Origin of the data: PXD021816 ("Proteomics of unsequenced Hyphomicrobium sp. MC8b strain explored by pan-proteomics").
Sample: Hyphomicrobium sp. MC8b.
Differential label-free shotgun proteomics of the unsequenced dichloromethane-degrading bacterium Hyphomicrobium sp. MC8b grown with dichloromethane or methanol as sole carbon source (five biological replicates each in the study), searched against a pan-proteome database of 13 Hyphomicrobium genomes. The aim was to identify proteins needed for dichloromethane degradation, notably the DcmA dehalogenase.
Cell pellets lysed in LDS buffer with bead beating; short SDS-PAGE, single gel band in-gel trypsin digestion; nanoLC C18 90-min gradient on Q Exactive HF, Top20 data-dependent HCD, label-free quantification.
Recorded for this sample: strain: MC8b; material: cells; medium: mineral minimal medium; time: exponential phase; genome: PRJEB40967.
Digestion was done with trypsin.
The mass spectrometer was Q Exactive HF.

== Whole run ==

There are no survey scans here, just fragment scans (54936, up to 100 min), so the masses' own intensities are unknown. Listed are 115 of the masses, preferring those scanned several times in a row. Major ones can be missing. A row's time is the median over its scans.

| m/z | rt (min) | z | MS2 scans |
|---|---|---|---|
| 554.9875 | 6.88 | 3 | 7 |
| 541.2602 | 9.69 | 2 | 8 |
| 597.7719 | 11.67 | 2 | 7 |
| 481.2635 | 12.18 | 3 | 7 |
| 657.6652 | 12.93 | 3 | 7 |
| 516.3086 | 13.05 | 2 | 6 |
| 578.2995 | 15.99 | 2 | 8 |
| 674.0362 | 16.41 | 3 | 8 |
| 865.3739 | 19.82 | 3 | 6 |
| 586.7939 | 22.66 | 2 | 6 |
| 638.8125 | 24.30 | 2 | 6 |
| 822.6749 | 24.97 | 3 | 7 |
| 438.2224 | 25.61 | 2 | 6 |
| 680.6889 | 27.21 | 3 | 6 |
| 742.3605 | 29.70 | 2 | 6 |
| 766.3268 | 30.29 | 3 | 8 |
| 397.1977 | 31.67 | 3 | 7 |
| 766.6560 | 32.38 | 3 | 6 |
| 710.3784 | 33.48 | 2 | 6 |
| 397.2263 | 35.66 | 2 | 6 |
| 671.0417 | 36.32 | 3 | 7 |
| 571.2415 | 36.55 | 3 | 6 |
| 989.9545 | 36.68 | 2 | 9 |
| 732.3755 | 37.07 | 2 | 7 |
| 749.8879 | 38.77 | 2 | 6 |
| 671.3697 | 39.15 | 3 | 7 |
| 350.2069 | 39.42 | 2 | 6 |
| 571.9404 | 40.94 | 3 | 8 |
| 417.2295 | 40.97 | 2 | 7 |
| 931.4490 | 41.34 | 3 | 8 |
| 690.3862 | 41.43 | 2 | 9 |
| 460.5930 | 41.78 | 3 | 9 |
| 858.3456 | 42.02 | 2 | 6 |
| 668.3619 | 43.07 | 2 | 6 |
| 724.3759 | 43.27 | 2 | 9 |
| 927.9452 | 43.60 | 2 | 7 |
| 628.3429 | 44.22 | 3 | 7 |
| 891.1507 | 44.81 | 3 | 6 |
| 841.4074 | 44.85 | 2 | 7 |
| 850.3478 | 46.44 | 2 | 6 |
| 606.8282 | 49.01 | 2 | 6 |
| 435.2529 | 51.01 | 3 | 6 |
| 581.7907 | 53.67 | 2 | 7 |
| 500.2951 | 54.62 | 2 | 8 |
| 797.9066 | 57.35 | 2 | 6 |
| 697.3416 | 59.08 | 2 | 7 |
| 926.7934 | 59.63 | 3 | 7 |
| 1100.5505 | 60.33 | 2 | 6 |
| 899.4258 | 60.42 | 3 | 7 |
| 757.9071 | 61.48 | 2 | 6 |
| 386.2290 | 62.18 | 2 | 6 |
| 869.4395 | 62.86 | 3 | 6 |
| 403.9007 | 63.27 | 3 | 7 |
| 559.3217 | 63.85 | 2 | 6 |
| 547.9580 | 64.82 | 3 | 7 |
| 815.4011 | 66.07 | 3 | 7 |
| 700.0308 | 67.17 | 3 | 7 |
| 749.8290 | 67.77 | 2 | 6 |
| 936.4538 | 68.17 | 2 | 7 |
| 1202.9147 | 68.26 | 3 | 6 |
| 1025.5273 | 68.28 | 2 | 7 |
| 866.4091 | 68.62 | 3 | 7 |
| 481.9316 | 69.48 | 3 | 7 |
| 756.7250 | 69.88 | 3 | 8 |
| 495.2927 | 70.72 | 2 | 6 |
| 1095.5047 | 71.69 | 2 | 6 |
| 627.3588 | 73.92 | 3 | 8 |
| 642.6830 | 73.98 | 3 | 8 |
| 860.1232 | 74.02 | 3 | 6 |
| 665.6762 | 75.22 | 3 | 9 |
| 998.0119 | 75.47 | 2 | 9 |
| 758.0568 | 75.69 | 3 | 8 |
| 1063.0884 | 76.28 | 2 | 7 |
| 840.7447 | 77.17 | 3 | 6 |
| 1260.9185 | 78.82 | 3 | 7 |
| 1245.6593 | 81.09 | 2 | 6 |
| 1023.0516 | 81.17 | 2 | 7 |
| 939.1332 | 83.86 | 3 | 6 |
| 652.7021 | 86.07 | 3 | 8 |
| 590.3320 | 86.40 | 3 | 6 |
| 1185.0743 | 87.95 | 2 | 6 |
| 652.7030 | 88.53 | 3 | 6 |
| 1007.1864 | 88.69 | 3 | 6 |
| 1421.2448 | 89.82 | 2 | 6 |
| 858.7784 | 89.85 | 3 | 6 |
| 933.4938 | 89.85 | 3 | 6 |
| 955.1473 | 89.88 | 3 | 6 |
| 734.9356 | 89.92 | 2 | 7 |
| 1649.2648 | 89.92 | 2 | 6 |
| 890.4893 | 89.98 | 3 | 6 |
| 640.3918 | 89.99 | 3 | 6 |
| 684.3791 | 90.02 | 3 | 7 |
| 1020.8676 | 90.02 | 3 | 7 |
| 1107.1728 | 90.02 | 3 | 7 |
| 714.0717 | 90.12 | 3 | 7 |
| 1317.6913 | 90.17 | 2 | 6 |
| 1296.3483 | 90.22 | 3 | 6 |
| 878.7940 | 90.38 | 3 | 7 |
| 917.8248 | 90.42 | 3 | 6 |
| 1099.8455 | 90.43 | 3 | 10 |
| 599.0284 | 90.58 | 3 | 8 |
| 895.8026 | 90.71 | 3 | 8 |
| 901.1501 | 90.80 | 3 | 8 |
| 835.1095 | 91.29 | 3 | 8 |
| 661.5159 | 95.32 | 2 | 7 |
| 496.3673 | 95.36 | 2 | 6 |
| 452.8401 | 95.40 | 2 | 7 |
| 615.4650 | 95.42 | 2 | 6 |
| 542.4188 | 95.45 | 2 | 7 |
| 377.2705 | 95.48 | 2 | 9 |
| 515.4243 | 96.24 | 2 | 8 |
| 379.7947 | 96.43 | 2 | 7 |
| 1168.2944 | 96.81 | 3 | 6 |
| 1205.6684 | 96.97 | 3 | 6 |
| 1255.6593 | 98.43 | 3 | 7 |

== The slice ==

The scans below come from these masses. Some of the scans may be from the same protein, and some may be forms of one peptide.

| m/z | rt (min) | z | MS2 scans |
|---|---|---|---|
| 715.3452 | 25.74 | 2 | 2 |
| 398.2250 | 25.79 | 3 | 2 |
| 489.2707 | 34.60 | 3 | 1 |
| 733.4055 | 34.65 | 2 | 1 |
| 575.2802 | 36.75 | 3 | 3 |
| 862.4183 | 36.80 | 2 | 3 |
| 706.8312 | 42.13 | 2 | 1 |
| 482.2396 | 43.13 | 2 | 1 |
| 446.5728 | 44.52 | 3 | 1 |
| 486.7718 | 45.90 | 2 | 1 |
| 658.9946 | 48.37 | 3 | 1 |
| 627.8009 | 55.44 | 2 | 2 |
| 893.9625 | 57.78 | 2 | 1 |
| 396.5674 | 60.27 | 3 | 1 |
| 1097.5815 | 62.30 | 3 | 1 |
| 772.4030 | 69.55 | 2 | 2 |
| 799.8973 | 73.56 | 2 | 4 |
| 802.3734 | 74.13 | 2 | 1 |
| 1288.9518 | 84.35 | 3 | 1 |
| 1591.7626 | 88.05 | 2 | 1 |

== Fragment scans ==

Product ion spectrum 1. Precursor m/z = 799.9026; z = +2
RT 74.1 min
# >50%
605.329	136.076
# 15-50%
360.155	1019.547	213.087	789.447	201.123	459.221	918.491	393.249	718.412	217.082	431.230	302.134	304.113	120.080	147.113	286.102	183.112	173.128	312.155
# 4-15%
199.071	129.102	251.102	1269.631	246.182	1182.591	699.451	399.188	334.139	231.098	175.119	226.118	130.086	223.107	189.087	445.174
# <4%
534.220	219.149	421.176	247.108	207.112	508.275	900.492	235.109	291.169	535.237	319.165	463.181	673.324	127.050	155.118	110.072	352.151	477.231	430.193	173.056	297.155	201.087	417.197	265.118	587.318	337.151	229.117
Possible identities:
* LSESYTEALPDFVK [0.99]
Peak assignments:
y1	147.113
y2	246.182
y3	393.249
y4	508.275
y5	605.329
y6	718.412
y7	789.447
y8	918.491
y9	1019.547
y10	1182.591
y11	1269.631
b2	201.123
b4	417.197
y1-H2O	129.102
y1-NH3	130.086
y5-H2O	587.318
b2-H2O	183.112
b3-H2O	312.155
b4-H2O	399.188
a2	173.128
internal SE-CO	189.087
internal SE-H2O	199.071
internal EA	201.087
internal PD	213.087
internal SE	217.082
internal SY-CO	223.107
internal TE	231.098
internal YT-H2O	247.108
internal SY	251.102
internal YT	265.118
internal SES-H2O	286.102
internal TEA	302.134
internal SES	304.113
internal SYT-H2O	334.139
internal SYT	352.151
internal PDF	360.155
internal PDFV	459.221
imm(F)	120.080
imm(Y)	136.076

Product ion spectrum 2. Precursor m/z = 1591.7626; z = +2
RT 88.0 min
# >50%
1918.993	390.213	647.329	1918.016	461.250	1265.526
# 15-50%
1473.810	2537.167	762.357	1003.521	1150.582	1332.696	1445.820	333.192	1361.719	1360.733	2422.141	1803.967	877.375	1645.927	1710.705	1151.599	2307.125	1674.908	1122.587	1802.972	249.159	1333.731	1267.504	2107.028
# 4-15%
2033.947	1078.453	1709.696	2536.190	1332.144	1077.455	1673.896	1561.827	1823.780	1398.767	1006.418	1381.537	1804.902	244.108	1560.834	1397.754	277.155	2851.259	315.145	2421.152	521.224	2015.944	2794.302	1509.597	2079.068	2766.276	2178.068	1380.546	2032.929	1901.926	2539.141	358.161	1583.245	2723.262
Possible identities: no peptide assigned

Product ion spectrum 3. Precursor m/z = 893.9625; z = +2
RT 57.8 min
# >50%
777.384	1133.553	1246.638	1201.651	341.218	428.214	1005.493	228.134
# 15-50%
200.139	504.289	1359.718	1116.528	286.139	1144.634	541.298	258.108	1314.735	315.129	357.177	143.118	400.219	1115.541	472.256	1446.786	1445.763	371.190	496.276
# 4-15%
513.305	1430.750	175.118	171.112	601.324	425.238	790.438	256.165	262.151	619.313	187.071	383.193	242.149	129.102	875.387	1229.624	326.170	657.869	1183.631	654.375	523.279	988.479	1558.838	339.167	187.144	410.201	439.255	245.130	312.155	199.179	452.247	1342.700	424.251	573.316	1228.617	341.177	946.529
Possible identities:
* GIDAALLQLDGTDNKSR [0.90]
Peak assignments:
y1	175.118
y2	262.151
y4	504.289
y5	619.313
y7	777.384
y9	1005.493
y10	1133.553
y11	1246.638
y12	1359.718
y13	1430.750
b2	171.112
b3	286.139
b4	357.177
b5	428.214
b6	541.298
b7	654.375
y8-NH3	875.387
y10-H2O	1115.541
y10-NH3	1116.528
y11-H2O	1228.617
y12-NH3	1342.700
b4-H2O	339.167
b5-H2O	410.201
a2	143.118
a5	400.219
a6	513.305
internal DA	187.071
internal LQ	242.149
internal AAL	256.165
internal DAA	258.108
internal IDAA	371.190

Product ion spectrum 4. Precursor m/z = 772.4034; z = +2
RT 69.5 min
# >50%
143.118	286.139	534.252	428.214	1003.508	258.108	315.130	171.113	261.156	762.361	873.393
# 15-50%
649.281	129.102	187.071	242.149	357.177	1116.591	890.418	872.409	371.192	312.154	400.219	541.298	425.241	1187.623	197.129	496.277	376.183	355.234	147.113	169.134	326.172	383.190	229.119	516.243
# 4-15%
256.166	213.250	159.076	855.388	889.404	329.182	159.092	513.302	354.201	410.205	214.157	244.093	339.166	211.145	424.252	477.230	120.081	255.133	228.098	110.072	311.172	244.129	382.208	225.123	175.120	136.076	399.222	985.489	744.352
Relative to scan 3, this peptide measures about 243.12 Da lighter. Shared peaks include scan 3's b2, b3, b4, b5 and b6. Shifted by that mass: that scan's y9 to 762.361 (y7 here), y10 to 890.418 (y8 here), y11 to 1003.508 (y9 here), y12 to 1116.591 (y10 here), y13 to 1187.623 (y11 here).
Possible identities:
* GIDAALLQLDGTDNK [0.99]
Peak assignments:
y1	147.113
y2	261.156
y3	376.183
y4	477.230
y5	534.252
y6	649.281
y7	762.361
y8	890.418
y9	1003.508
y10	1116.591
y11	1187.623
b2	171.113
b3	286.139
b4	357.177
b5	428.214
b6	541.298
y1-H2O	129.102
y2-NH3	244.129
y5-H2O	516.243
y7-H2O	744.352
y8-H2O	872.409
y8-NH3	873.393
y9-H2O	985.489
b4-H2O	339.166
b5-H2O	410.205
a2	143.118
a4	329.182
a5	400.219
a6	513.302
internal GT	159.076
internal DA	187.071
internal LQ-CO	214.157
internal ID	229.119
internal LQ	242.149
internal AAL	256.166
internal DAA	258.108
internal LLQ	355.234
internal IDAA	371.192

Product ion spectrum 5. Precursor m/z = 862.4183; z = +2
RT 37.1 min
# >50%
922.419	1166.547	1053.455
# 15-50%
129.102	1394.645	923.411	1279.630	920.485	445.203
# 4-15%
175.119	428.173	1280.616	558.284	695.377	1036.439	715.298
Possible identities:
* NSKDIIMPQYAC(cam)QR [0.90]
Peak assignments:
y1	175.119
y7	922.419
y8	1053.455
y9	1166.547
y10	1279.630
y11	1394.645
b4	445.203
b5	558.284
y8-NH3	1036.439
b4-NH3	428.173

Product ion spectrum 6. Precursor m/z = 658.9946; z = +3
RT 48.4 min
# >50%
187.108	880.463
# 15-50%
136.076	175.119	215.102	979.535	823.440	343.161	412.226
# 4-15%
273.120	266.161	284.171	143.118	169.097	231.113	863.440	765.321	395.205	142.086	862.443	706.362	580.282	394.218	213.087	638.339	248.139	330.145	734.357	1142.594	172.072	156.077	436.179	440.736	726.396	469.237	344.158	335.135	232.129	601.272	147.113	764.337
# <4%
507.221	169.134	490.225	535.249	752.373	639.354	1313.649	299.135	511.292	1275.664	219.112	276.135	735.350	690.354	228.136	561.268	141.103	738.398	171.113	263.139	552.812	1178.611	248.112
Possible identities:
* DVQFATGNYVGPSNIQHK [0.99]
Peak assignments:
y1	147.113
y2	284.171
y3	412.226
y5	639.354
y6	726.396
y7	823.440
y8	880.463
y8(2+)	440.736
y9	979.535
y10	1142.594
y12	1313.649
b2	215.102
b3	343.161
b4	490.225
b5	561.268
y2-H2O	266.161
y3-H2O	394.218
y3-NH3	395.205
y8-H2O	862.443
y8-NH3	863.440
y14-H2O(2+)	734.357
a2	187.108
internal GN	172.072
internal FA	219.112
internal VQ	228.136
internal QF-CO	248.139
internal YV	263.139
internal TGN	273.120
internal QF	276.135
internal PSN	299.135
internal GNY	335.135
internal ATGN	344.158
internal TGNY	436.179
imm(Y)	136.076

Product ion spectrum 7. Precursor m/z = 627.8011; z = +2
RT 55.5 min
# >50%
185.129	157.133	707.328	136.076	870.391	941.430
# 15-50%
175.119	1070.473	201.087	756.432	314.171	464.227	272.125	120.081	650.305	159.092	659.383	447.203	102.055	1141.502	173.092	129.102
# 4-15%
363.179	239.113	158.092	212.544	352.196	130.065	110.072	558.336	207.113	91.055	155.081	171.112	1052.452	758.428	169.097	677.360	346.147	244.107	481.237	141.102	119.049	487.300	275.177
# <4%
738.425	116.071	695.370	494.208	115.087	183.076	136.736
Possible identities: unidentified

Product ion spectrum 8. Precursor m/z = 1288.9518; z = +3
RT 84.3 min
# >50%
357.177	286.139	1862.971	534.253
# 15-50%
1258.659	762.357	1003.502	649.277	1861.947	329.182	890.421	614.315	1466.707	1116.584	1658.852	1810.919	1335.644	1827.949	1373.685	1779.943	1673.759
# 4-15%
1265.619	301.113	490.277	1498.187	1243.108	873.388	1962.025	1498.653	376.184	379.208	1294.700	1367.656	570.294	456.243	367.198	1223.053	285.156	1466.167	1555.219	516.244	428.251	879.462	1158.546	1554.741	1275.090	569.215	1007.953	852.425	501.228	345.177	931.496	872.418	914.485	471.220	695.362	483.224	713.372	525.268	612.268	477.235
Possible identities:
* AVDAVN(deam)GEIFDALSGMDAEEQRGIDAALLQLDGTDNK selected as M+2 [0.70]
* AVDAVNGEIFDALSGMDAEEQRGIDAALLQLDGTDNK selected as M+3 [0.15]
A deamidated peptide is hard to tell from a heavier isotope of the unmodified one.
Peak assignments, taking the likeliest candidate:
y3	376.184
y4	477.235
y5	534.253
y6	649.277
y7	762.357
y8	890.421
y9	1003.502
y10	1116.584
y12	1258.659
y13	1373.685
y17	1827.949
y17(2+)	914.485
b3	286.139
b4	357.177
b5	456.243
y5-H2O	516.244
y8-H2O	872.418
y8-NH3	873.388
y17-NH3	1810.919
a4	329.182
a5	428.251

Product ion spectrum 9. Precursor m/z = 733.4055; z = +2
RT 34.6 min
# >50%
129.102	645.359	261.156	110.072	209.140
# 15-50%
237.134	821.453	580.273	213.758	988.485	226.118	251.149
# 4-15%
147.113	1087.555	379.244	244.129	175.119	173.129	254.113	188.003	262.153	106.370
Possible identities:
* KIHVDIDPSSINK [0.90]
Peak assignments:
y1	147.113
y2	261.156
y6	645.359
y9	988.485
y10	1087.555
b3	379.244
b7	821.453
y1-H2O	129.102
y2-NH3	244.129
internal HV-CO	209.140
internal HV	237.134
internal IH	251.149
imm(H)	110.072

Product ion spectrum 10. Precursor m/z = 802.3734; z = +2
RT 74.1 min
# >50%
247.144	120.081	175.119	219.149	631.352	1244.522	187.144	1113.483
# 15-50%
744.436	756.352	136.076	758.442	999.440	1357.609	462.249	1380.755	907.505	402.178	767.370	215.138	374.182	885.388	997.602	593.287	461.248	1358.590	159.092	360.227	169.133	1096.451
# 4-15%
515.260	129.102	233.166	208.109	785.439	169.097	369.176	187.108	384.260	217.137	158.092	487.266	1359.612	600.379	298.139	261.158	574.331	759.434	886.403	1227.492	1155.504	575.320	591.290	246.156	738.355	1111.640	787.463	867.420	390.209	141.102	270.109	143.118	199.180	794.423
Possible identities:
* VFIMNNEYMGMVR [0.99]
Peak assignments:
y1	175.119
y4	462.249
y5	593.287
y6	756.352
y7	885.388
y8	999.440
y9	1113.483
y10	1244.522
y11	1357.609
b2	247.144
b3	360.227
y1-NH3	158.092
y9-NH3	1096.451
y10-NH3	1227.492
a2	219.149
internal FI-CO	233.166
internal FI	261.158
imm(F)	120.081
imm(Y)	136.076

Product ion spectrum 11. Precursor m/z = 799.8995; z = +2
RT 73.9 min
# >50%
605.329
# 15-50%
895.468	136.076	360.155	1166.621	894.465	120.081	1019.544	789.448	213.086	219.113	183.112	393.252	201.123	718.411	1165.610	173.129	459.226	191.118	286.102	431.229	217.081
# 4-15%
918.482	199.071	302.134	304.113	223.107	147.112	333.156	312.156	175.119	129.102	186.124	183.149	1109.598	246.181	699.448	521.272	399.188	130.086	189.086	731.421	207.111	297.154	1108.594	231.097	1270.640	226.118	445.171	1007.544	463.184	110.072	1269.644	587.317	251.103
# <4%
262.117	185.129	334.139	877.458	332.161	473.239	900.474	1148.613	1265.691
Same precursor as scan 1 and at about the same time. The peaks in common include that scan's y1, y2, y3, y5, y6, y7, y9 and y11.
Possible identities:
* LSESYTEALPDFVK [0.99]
Peak assignments:
y1	147.112
y2	246.181
y3	393.252
y5	605.329
y6	718.411
y7	789.448
y9	1019.544
y11	1269.644
b2	201.123
y1-H2O	129.102
y1-NH3	130.086
y5-H2O	587.317
y8-H2O	900.474
b2-H2O	183.112
b3-H2O	312.156
b4-H2O	399.188
a2	173.129
internal AL	185.129
internal SE-CO	189.086
internal SE-H2O	199.071
internal PD	213.086
internal SE	217.081
internal SY-CO	223.107
internal TE	231.097
internal SY	251.103
internal SES-H2O	286.102
internal TEA	302.134
internal SES	304.113
internal PDF	360.155
internal PDFV	459.226
internal LPDF	473.239
imm(F)	120.081
imm(Y)	136.076
y11 isotope	1270.640

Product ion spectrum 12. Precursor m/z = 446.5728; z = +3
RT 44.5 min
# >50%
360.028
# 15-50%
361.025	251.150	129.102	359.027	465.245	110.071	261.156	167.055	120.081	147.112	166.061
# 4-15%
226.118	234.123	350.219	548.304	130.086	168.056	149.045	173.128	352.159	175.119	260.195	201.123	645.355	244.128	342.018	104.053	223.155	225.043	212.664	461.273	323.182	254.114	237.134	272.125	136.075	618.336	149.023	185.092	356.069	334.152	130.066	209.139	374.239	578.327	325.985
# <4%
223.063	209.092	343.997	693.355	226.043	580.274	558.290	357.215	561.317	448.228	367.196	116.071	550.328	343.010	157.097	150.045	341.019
Relative to scan 9, this peptide measures about 128.10 Da lighter. Shared peaks include scan 9's y1, y2 and y6. Shifted by that mass: scan 9's b3 to 251.150 (b2 here), b7 to 693.355 (b6 here).
Possible identities:
* IHVDIDPSSINK [0.99]
Peak assignments:
y1	147.112
y2	261.156
y3	374.239
y4	461.273
y5	548.304
y6	645.355
y6(2+)	323.182
b2	251.150
b3	350.219
b4	465.245
b5	578.327
b6	693.355
y1-H2O	129.102
y1-NH3	130.086
y2-NH3	244.128
y3-NH3	357.215
a2	223.155
internal PSS-H2O	254.114
internal PSS	272.125
internal HVD	352.159
imm(H)	110.071

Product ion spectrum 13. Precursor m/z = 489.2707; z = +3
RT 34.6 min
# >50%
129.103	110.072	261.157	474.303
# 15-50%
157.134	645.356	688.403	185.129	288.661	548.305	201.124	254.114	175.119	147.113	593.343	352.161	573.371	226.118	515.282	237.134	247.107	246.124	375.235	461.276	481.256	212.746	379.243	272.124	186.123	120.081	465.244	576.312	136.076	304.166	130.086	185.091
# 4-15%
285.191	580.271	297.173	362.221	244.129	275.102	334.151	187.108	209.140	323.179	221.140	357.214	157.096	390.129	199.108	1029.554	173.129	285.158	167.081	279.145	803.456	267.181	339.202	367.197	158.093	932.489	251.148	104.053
Same neutral mass as scan 9, in a different charge state and at about the same time. Shared peaks include scan 9's b3, y1, y2 and y6.
Possible identities:
* KIHVDIDPSSINK [0.99]
Peak assignments:
y1	147.113
y2	261.157
y4	461.276
y5	548.305
y6	645.356
y6(2+)	323.179
b3	379.243
b5	593.343
b5(2+)	297.173
y1-H2O	129.103
y1-NH3	130.086
y2-NH3	244.129
y3-NH3	357.214
b3-NH3	362.221
b5-NH3	576.312
b5-NH3(2+)	288.661
b6-H2O	688.403
b7-H2O	803.456
internal PSS-H2O	254.114
internal PSS	272.124
internal HVD	352.161
internal IHVD	465.244
imm(H)	110.072

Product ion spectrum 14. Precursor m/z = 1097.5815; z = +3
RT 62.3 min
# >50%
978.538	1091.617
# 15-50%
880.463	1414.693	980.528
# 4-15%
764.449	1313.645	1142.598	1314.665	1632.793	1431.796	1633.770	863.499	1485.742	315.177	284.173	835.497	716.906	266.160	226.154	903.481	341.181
Against scan 6, this peptide measures about 1315.76 Da heavier. Shared peaks include that scan's y2, y8, y10 and y12.
Possible identities:
* TGRPGPVVVDIPKDVQFATGNYVGPSNIQHK [0.90]
Peak assignments:
y2	284.173
y8	880.463
y10	1142.598
y12	1313.645
y13	1414.693
y14	1485.742
y15	1632.793
b3	315.177
b8	764.449
b9	863.499
b10	978.538
b11	1091.617
b14	1431.796
b17(2+)	903.481
y2-H2O	266.160
b19-H2O(2+)	980.528
internal PK	226.154
internal PKD	341.181

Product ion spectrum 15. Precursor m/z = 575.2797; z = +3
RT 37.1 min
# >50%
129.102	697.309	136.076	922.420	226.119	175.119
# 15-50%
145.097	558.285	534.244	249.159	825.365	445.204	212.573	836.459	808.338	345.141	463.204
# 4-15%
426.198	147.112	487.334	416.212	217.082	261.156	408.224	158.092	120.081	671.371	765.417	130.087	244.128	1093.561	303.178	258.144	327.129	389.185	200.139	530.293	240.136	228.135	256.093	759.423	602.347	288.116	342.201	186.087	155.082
The same neutral mass as scan 5, in a different charge state and at about the same time. The peaks in common include scan 5's b4, b5, y1 and y7.
Possible identities:
* NSKDIIMPQYAC(cam)QR [0.99]
Peak assignments:
y1	175.119
y2	303.178
y3	463.204
y4	534.244
y5	697.309
y6	825.365
y7	922.420
b4	445.204
b5	558.285
b6	671.371
y1-NH3	158.092
y6-NH3	808.338
a5	530.293
internal PQ	226.119
internal KD	244.128
internal DII	342.201
imm(Y)	136.076
Likely co-fragmented peptide: TADSANAEQAYDALKR [z=3] - b3 288.116, y4 487.334, y7 836.459, y9 1093.561

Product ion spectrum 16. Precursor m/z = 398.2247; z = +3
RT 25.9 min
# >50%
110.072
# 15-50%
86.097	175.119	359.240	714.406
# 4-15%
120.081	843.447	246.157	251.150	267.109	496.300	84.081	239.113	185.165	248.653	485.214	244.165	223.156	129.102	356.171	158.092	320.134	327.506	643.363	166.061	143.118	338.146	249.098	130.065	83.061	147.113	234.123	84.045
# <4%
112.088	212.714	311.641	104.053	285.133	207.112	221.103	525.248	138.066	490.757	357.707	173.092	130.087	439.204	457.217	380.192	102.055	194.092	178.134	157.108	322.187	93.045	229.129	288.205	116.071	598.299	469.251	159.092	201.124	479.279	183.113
Possible identities:
* VLHEAFHIAR [0.99]
Peak assignments:
y1	175.119
y2	246.157
y3	359.240
y4	496.300
y4(2+)	248.653
y5	643.363
y5(2+)	322.187
y6	714.406
y6(2+)	357.707
y7	843.447
y8(2+)	490.757
y8(3+)	327.506
y1-H2O	157.108
y1-NH3	158.092
y2-NH3	229.129
y4-NH3	479.279
a2	185.165
internal LH-CO	223.156
internal HE-CO	239.113
internal HE-H2O	249.098
internal LH	251.150
internal HE	267.109
internal FH	285.133
internal HEA-H2O	320.134
internal HEA	338.146
internal AFH	356.171
internal LHE	380.192
internal HEAF	485.214
imm(E-H2O)	84.045
imm(L/I)	86.097
imm(E)	102.055
imm(H)	110.072
imm(R-NH3)	112.088
imm(F)	120.081

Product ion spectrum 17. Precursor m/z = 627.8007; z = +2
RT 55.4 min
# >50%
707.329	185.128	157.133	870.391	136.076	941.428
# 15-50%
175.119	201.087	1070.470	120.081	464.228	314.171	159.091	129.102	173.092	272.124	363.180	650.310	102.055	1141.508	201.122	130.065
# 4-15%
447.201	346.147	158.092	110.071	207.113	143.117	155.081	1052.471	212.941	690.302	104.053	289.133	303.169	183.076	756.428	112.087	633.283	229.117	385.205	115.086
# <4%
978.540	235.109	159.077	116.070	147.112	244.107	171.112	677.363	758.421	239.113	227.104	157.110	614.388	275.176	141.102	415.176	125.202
Possible identities: no peptide assigned

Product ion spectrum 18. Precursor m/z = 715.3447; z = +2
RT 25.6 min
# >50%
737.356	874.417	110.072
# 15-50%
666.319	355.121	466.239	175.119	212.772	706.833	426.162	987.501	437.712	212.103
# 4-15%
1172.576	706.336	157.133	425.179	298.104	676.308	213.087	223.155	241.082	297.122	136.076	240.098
Possible identities:
* QEGGALHAAEGYAR [0.99]
Peak assignments:
y1	175.119
y4	466.239
y6	666.319
y7	737.356
y8	874.417
y8(2+)	437.712
y9	987.501
y12	1172.576
b2-H2O	240.098
b2-NH3	241.082
b3-H2O	297.122
b3-NH3	298.104
b4-NH3	355.121
b5-H2O	425.179
b5-NH3	426.162
b7-NH3	676.308
precursor-H2O(2+)	706.336
precursor-NH3(2+)	706.833
imm(H)	110.072
imm(Y)	136.076

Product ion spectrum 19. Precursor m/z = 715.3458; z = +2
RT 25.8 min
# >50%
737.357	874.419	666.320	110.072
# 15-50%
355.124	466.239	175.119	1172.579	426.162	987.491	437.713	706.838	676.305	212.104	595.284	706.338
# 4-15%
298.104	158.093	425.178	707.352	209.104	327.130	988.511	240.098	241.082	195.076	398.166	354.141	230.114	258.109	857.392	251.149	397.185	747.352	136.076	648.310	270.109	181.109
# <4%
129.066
The same precursor as scan 18 and at about the same time. Shared peaks include scan 18's y1, y4, y6, y7, y8, y8(2+), y9 and y12.
Possible identities:
* QEGGALHAAEGYAR [0.99]
Peak assignments:
y1	175.119
y4	466.239
y5	595.284
y6	666.320
y7	737.357
y8	874.419
y8(2+)	437.713
y9	987.491
y12	1172.579
b2	258.109
y1-NH3	158.093
y6-H2O	648.310
y8-NH3	857.392
b2-H2O	240.098
b2-NH3	241.082
b3-NH3	298.104
b4-H2O	354.141
b4-NH3	355.124
b5-H2O	425.178
b5-NH3	426.162
b7-NH3	676.305
b8-NH3	747.352
a2	230.114
precursor-H2O(2+)	706.338
precursor-NH3(2+)	706.838
internal GA	129.066
internal HA-CO	181.109
internal HA	209.104
internal LH	251.149
imm(H)	110.072
imm(Y)	136.076

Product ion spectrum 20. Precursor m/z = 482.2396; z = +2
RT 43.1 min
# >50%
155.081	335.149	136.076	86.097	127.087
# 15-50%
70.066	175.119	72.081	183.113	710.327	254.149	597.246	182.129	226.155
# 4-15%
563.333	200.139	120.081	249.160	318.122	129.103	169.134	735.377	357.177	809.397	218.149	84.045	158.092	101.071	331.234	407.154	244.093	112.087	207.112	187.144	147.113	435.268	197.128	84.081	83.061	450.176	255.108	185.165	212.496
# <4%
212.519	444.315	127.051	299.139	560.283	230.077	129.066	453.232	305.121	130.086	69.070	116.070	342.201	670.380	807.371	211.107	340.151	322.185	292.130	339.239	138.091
Possible identities:
* GPVIFDC(cam)R [0.99]
Peak assignments:
y1	175.119
y2	335.149
y3	450.176
y4	597.246
y5	710.327
y6	809.397
b2	155.081
b3	254.149
y1-NH3	158.092
y2-NH3	318.122
a2	127.087
a3	226.155
internal PV-CO	169.134
internal PV	197.128
imm(P)	70.066
imm(V)	72.081
imm(L/I)	86.097
imm(R-NH3)	112.087
imm(F)	120.081

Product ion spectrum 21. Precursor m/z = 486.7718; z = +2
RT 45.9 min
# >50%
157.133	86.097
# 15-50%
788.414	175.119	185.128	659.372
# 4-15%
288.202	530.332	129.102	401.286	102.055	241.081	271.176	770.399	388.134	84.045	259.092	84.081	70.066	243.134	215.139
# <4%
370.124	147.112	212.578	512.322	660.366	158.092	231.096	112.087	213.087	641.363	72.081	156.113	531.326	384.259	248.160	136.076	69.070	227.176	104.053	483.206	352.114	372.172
Possible identities:
* AIEEEILR [0.99]
Peak assignments:
y1	175.119
y2	288.202
y3	401.286
y4	530.332
y5	659.372
y6	788.414
b2	185.128
y1-NH3	158.092
y2-NH3	271.176
y3-NH3	384.259
y4-H2O	512.322
y5-H2O	641.363
y6-H2O	770.399
a2	157.133
internal IE-CO	215.139
internal IL	227.176
internal EE-CO	231.096
internal EE-H2O	241.081
internal IE	243.134
internal EE	259.092
internal EEE-H2O	370.124
internal EEE	388.134
imm(E-H2O)	84.045
imm(L/I)	86.097
imm(E)	102.055
imm(R-NH3)	112.087

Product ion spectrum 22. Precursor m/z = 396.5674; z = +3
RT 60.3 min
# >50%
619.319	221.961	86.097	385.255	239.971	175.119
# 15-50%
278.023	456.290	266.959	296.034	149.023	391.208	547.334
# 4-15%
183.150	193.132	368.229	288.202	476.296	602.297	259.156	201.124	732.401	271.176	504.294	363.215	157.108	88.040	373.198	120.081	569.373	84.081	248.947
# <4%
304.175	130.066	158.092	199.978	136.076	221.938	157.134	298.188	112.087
Possible identities:
* RFSIDLAPLR [0.90]
Peak assignments:
y1	175.119
y2	288.202
y3	385.255
y3(2+)	193.132
y4	456.290
y5	569.373
b2	304.175
b3	391.208
b4	504.294
b5	619.319
b6	732.401
y1-H2O	157.108
y1-NH3	158.092
y2-NH3	271.176
y3-NH3	368.229
b3-H2O	373.198
b5-NH3	602.297
a3	363.215
a4	476.296
internal SI	201.124
imm(L/I)	86.097
imm(D)	88.040
imm(R-NH3)	112.087
imm(F)	120.081

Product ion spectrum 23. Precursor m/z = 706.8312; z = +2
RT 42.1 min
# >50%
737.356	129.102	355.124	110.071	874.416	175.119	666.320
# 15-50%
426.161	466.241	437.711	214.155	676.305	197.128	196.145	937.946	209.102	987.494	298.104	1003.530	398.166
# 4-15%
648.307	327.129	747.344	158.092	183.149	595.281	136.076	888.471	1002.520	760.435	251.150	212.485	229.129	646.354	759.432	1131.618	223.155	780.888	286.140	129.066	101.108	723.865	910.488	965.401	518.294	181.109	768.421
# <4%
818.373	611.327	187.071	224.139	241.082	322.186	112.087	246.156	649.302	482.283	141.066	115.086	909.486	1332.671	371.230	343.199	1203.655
Relative to scan 18, this peptide measures about 17.03 Da lighter. Shared peaks include that scan's y1, y4, y6, y7, y8, y8(2+) and y9.
Possible identities:
* (pyro)-QEGGALHAAEGYAR [0.99]
Peak assignments:
y1	175.119
y2	246.156
y4	466.241
y5	595.281
y6	666.320
y7	737.356
y8	874.416
y8(2+)	437.711
y9	987.494
b2	241.082
b3	298.104
b4	355.124
b5	426.161
b7	676.305
b8	747.344
b9	818.373
y1-NH3	158.092
y2-NH3	229.129
y6-H2O	648.307
a4	327.129
a5	398.166
internal GA	129.066
internal HA-CO	181.109
internal EG	187.071
internal HA	209.102
internal LH-CO	223.155
internal LH	251.150
internal ALH	322.186
imm(H)	110.071
imm(R-NH3)	112.087
imm(Y)	136.076

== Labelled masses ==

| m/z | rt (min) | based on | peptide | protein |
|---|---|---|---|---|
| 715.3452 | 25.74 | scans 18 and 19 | QEGGALHAAEGYAR | Acetolactate synthase (U3GML9) |
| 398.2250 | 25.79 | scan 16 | VLHEAFHIAR | Acetolactate synthase (U3GML9) |
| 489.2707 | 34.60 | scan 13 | KIHVDIDPSSINK | Acetolactate synthase (U3GML9) |
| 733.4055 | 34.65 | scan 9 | KIHVDIDPSSINK | Acetolactate synthase (U3GML9) |
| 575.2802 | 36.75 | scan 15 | NSKDIIMPQYAC(cam)QR | a variant or close relative of Acetolactate synthase (U3GML9) |
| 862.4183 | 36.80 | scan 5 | NSKDIIMPQYAC(cam)QR | a variant or close relative of Acetolactate synthase (U3GML9) |
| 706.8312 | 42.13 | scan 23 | (pyro)-QEGGALHAAEGYAR | Acetolactate synthase (U3GML9) |
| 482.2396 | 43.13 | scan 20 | GPVIFDC(cam)R | a variant or close relative of Acetolactate synthase (U3GML9) |
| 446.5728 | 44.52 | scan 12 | IHVDIDPSSINK | Acetolactate synthase (U3GML9) |
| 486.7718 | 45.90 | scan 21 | AIEEEILR | - |
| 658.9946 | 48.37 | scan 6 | DVQFATGNYVGPSNIQHK | Acetolactate synthase (U3GML9) |
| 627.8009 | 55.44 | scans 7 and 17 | unlabelled | - |
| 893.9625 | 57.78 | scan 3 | GIDAALLQLDGTDNKSR | eno |
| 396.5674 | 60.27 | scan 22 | RFSIDLAPLR | - |
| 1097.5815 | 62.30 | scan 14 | TGRPGPVVVDIPKDVQFATGNYVGPSNIQHK | Acetolactate synthase (U3GML9) |
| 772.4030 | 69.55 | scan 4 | GIDAALLQLDGTDNK | eno |
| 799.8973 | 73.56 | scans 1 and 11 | LSESYTEALPDFVK | Acetolactate synthase (U3GML9) |
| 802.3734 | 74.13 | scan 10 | VFIMNNEYMGMVR | a variant or close relative of Acetolactate synthase (U3GML9) |
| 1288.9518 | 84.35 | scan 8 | AVDAVN(deam)GEIFDALSGMDAEEQRGIDAALLQLDGTDNK selected as M+2 (uncertain) | eno |
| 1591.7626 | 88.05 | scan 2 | unlabelled | - |

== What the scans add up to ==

- Scans 1, 5, 6, 9, 10, 11, 12, 13, 14, 15, 16, 18, 19, 20 and 23: 10 peptides of Acetolactate synthase (HYPDE_33398, U3GML9, Hyphomicrobium denitrificans) or of its close relatives.
- Scans 3, 4 and 8: 3 peptides of Enolase (eno, A0A1I7NV47, Hyphomicrobium facile). These scans cover residues 67-105 of its 425 residues.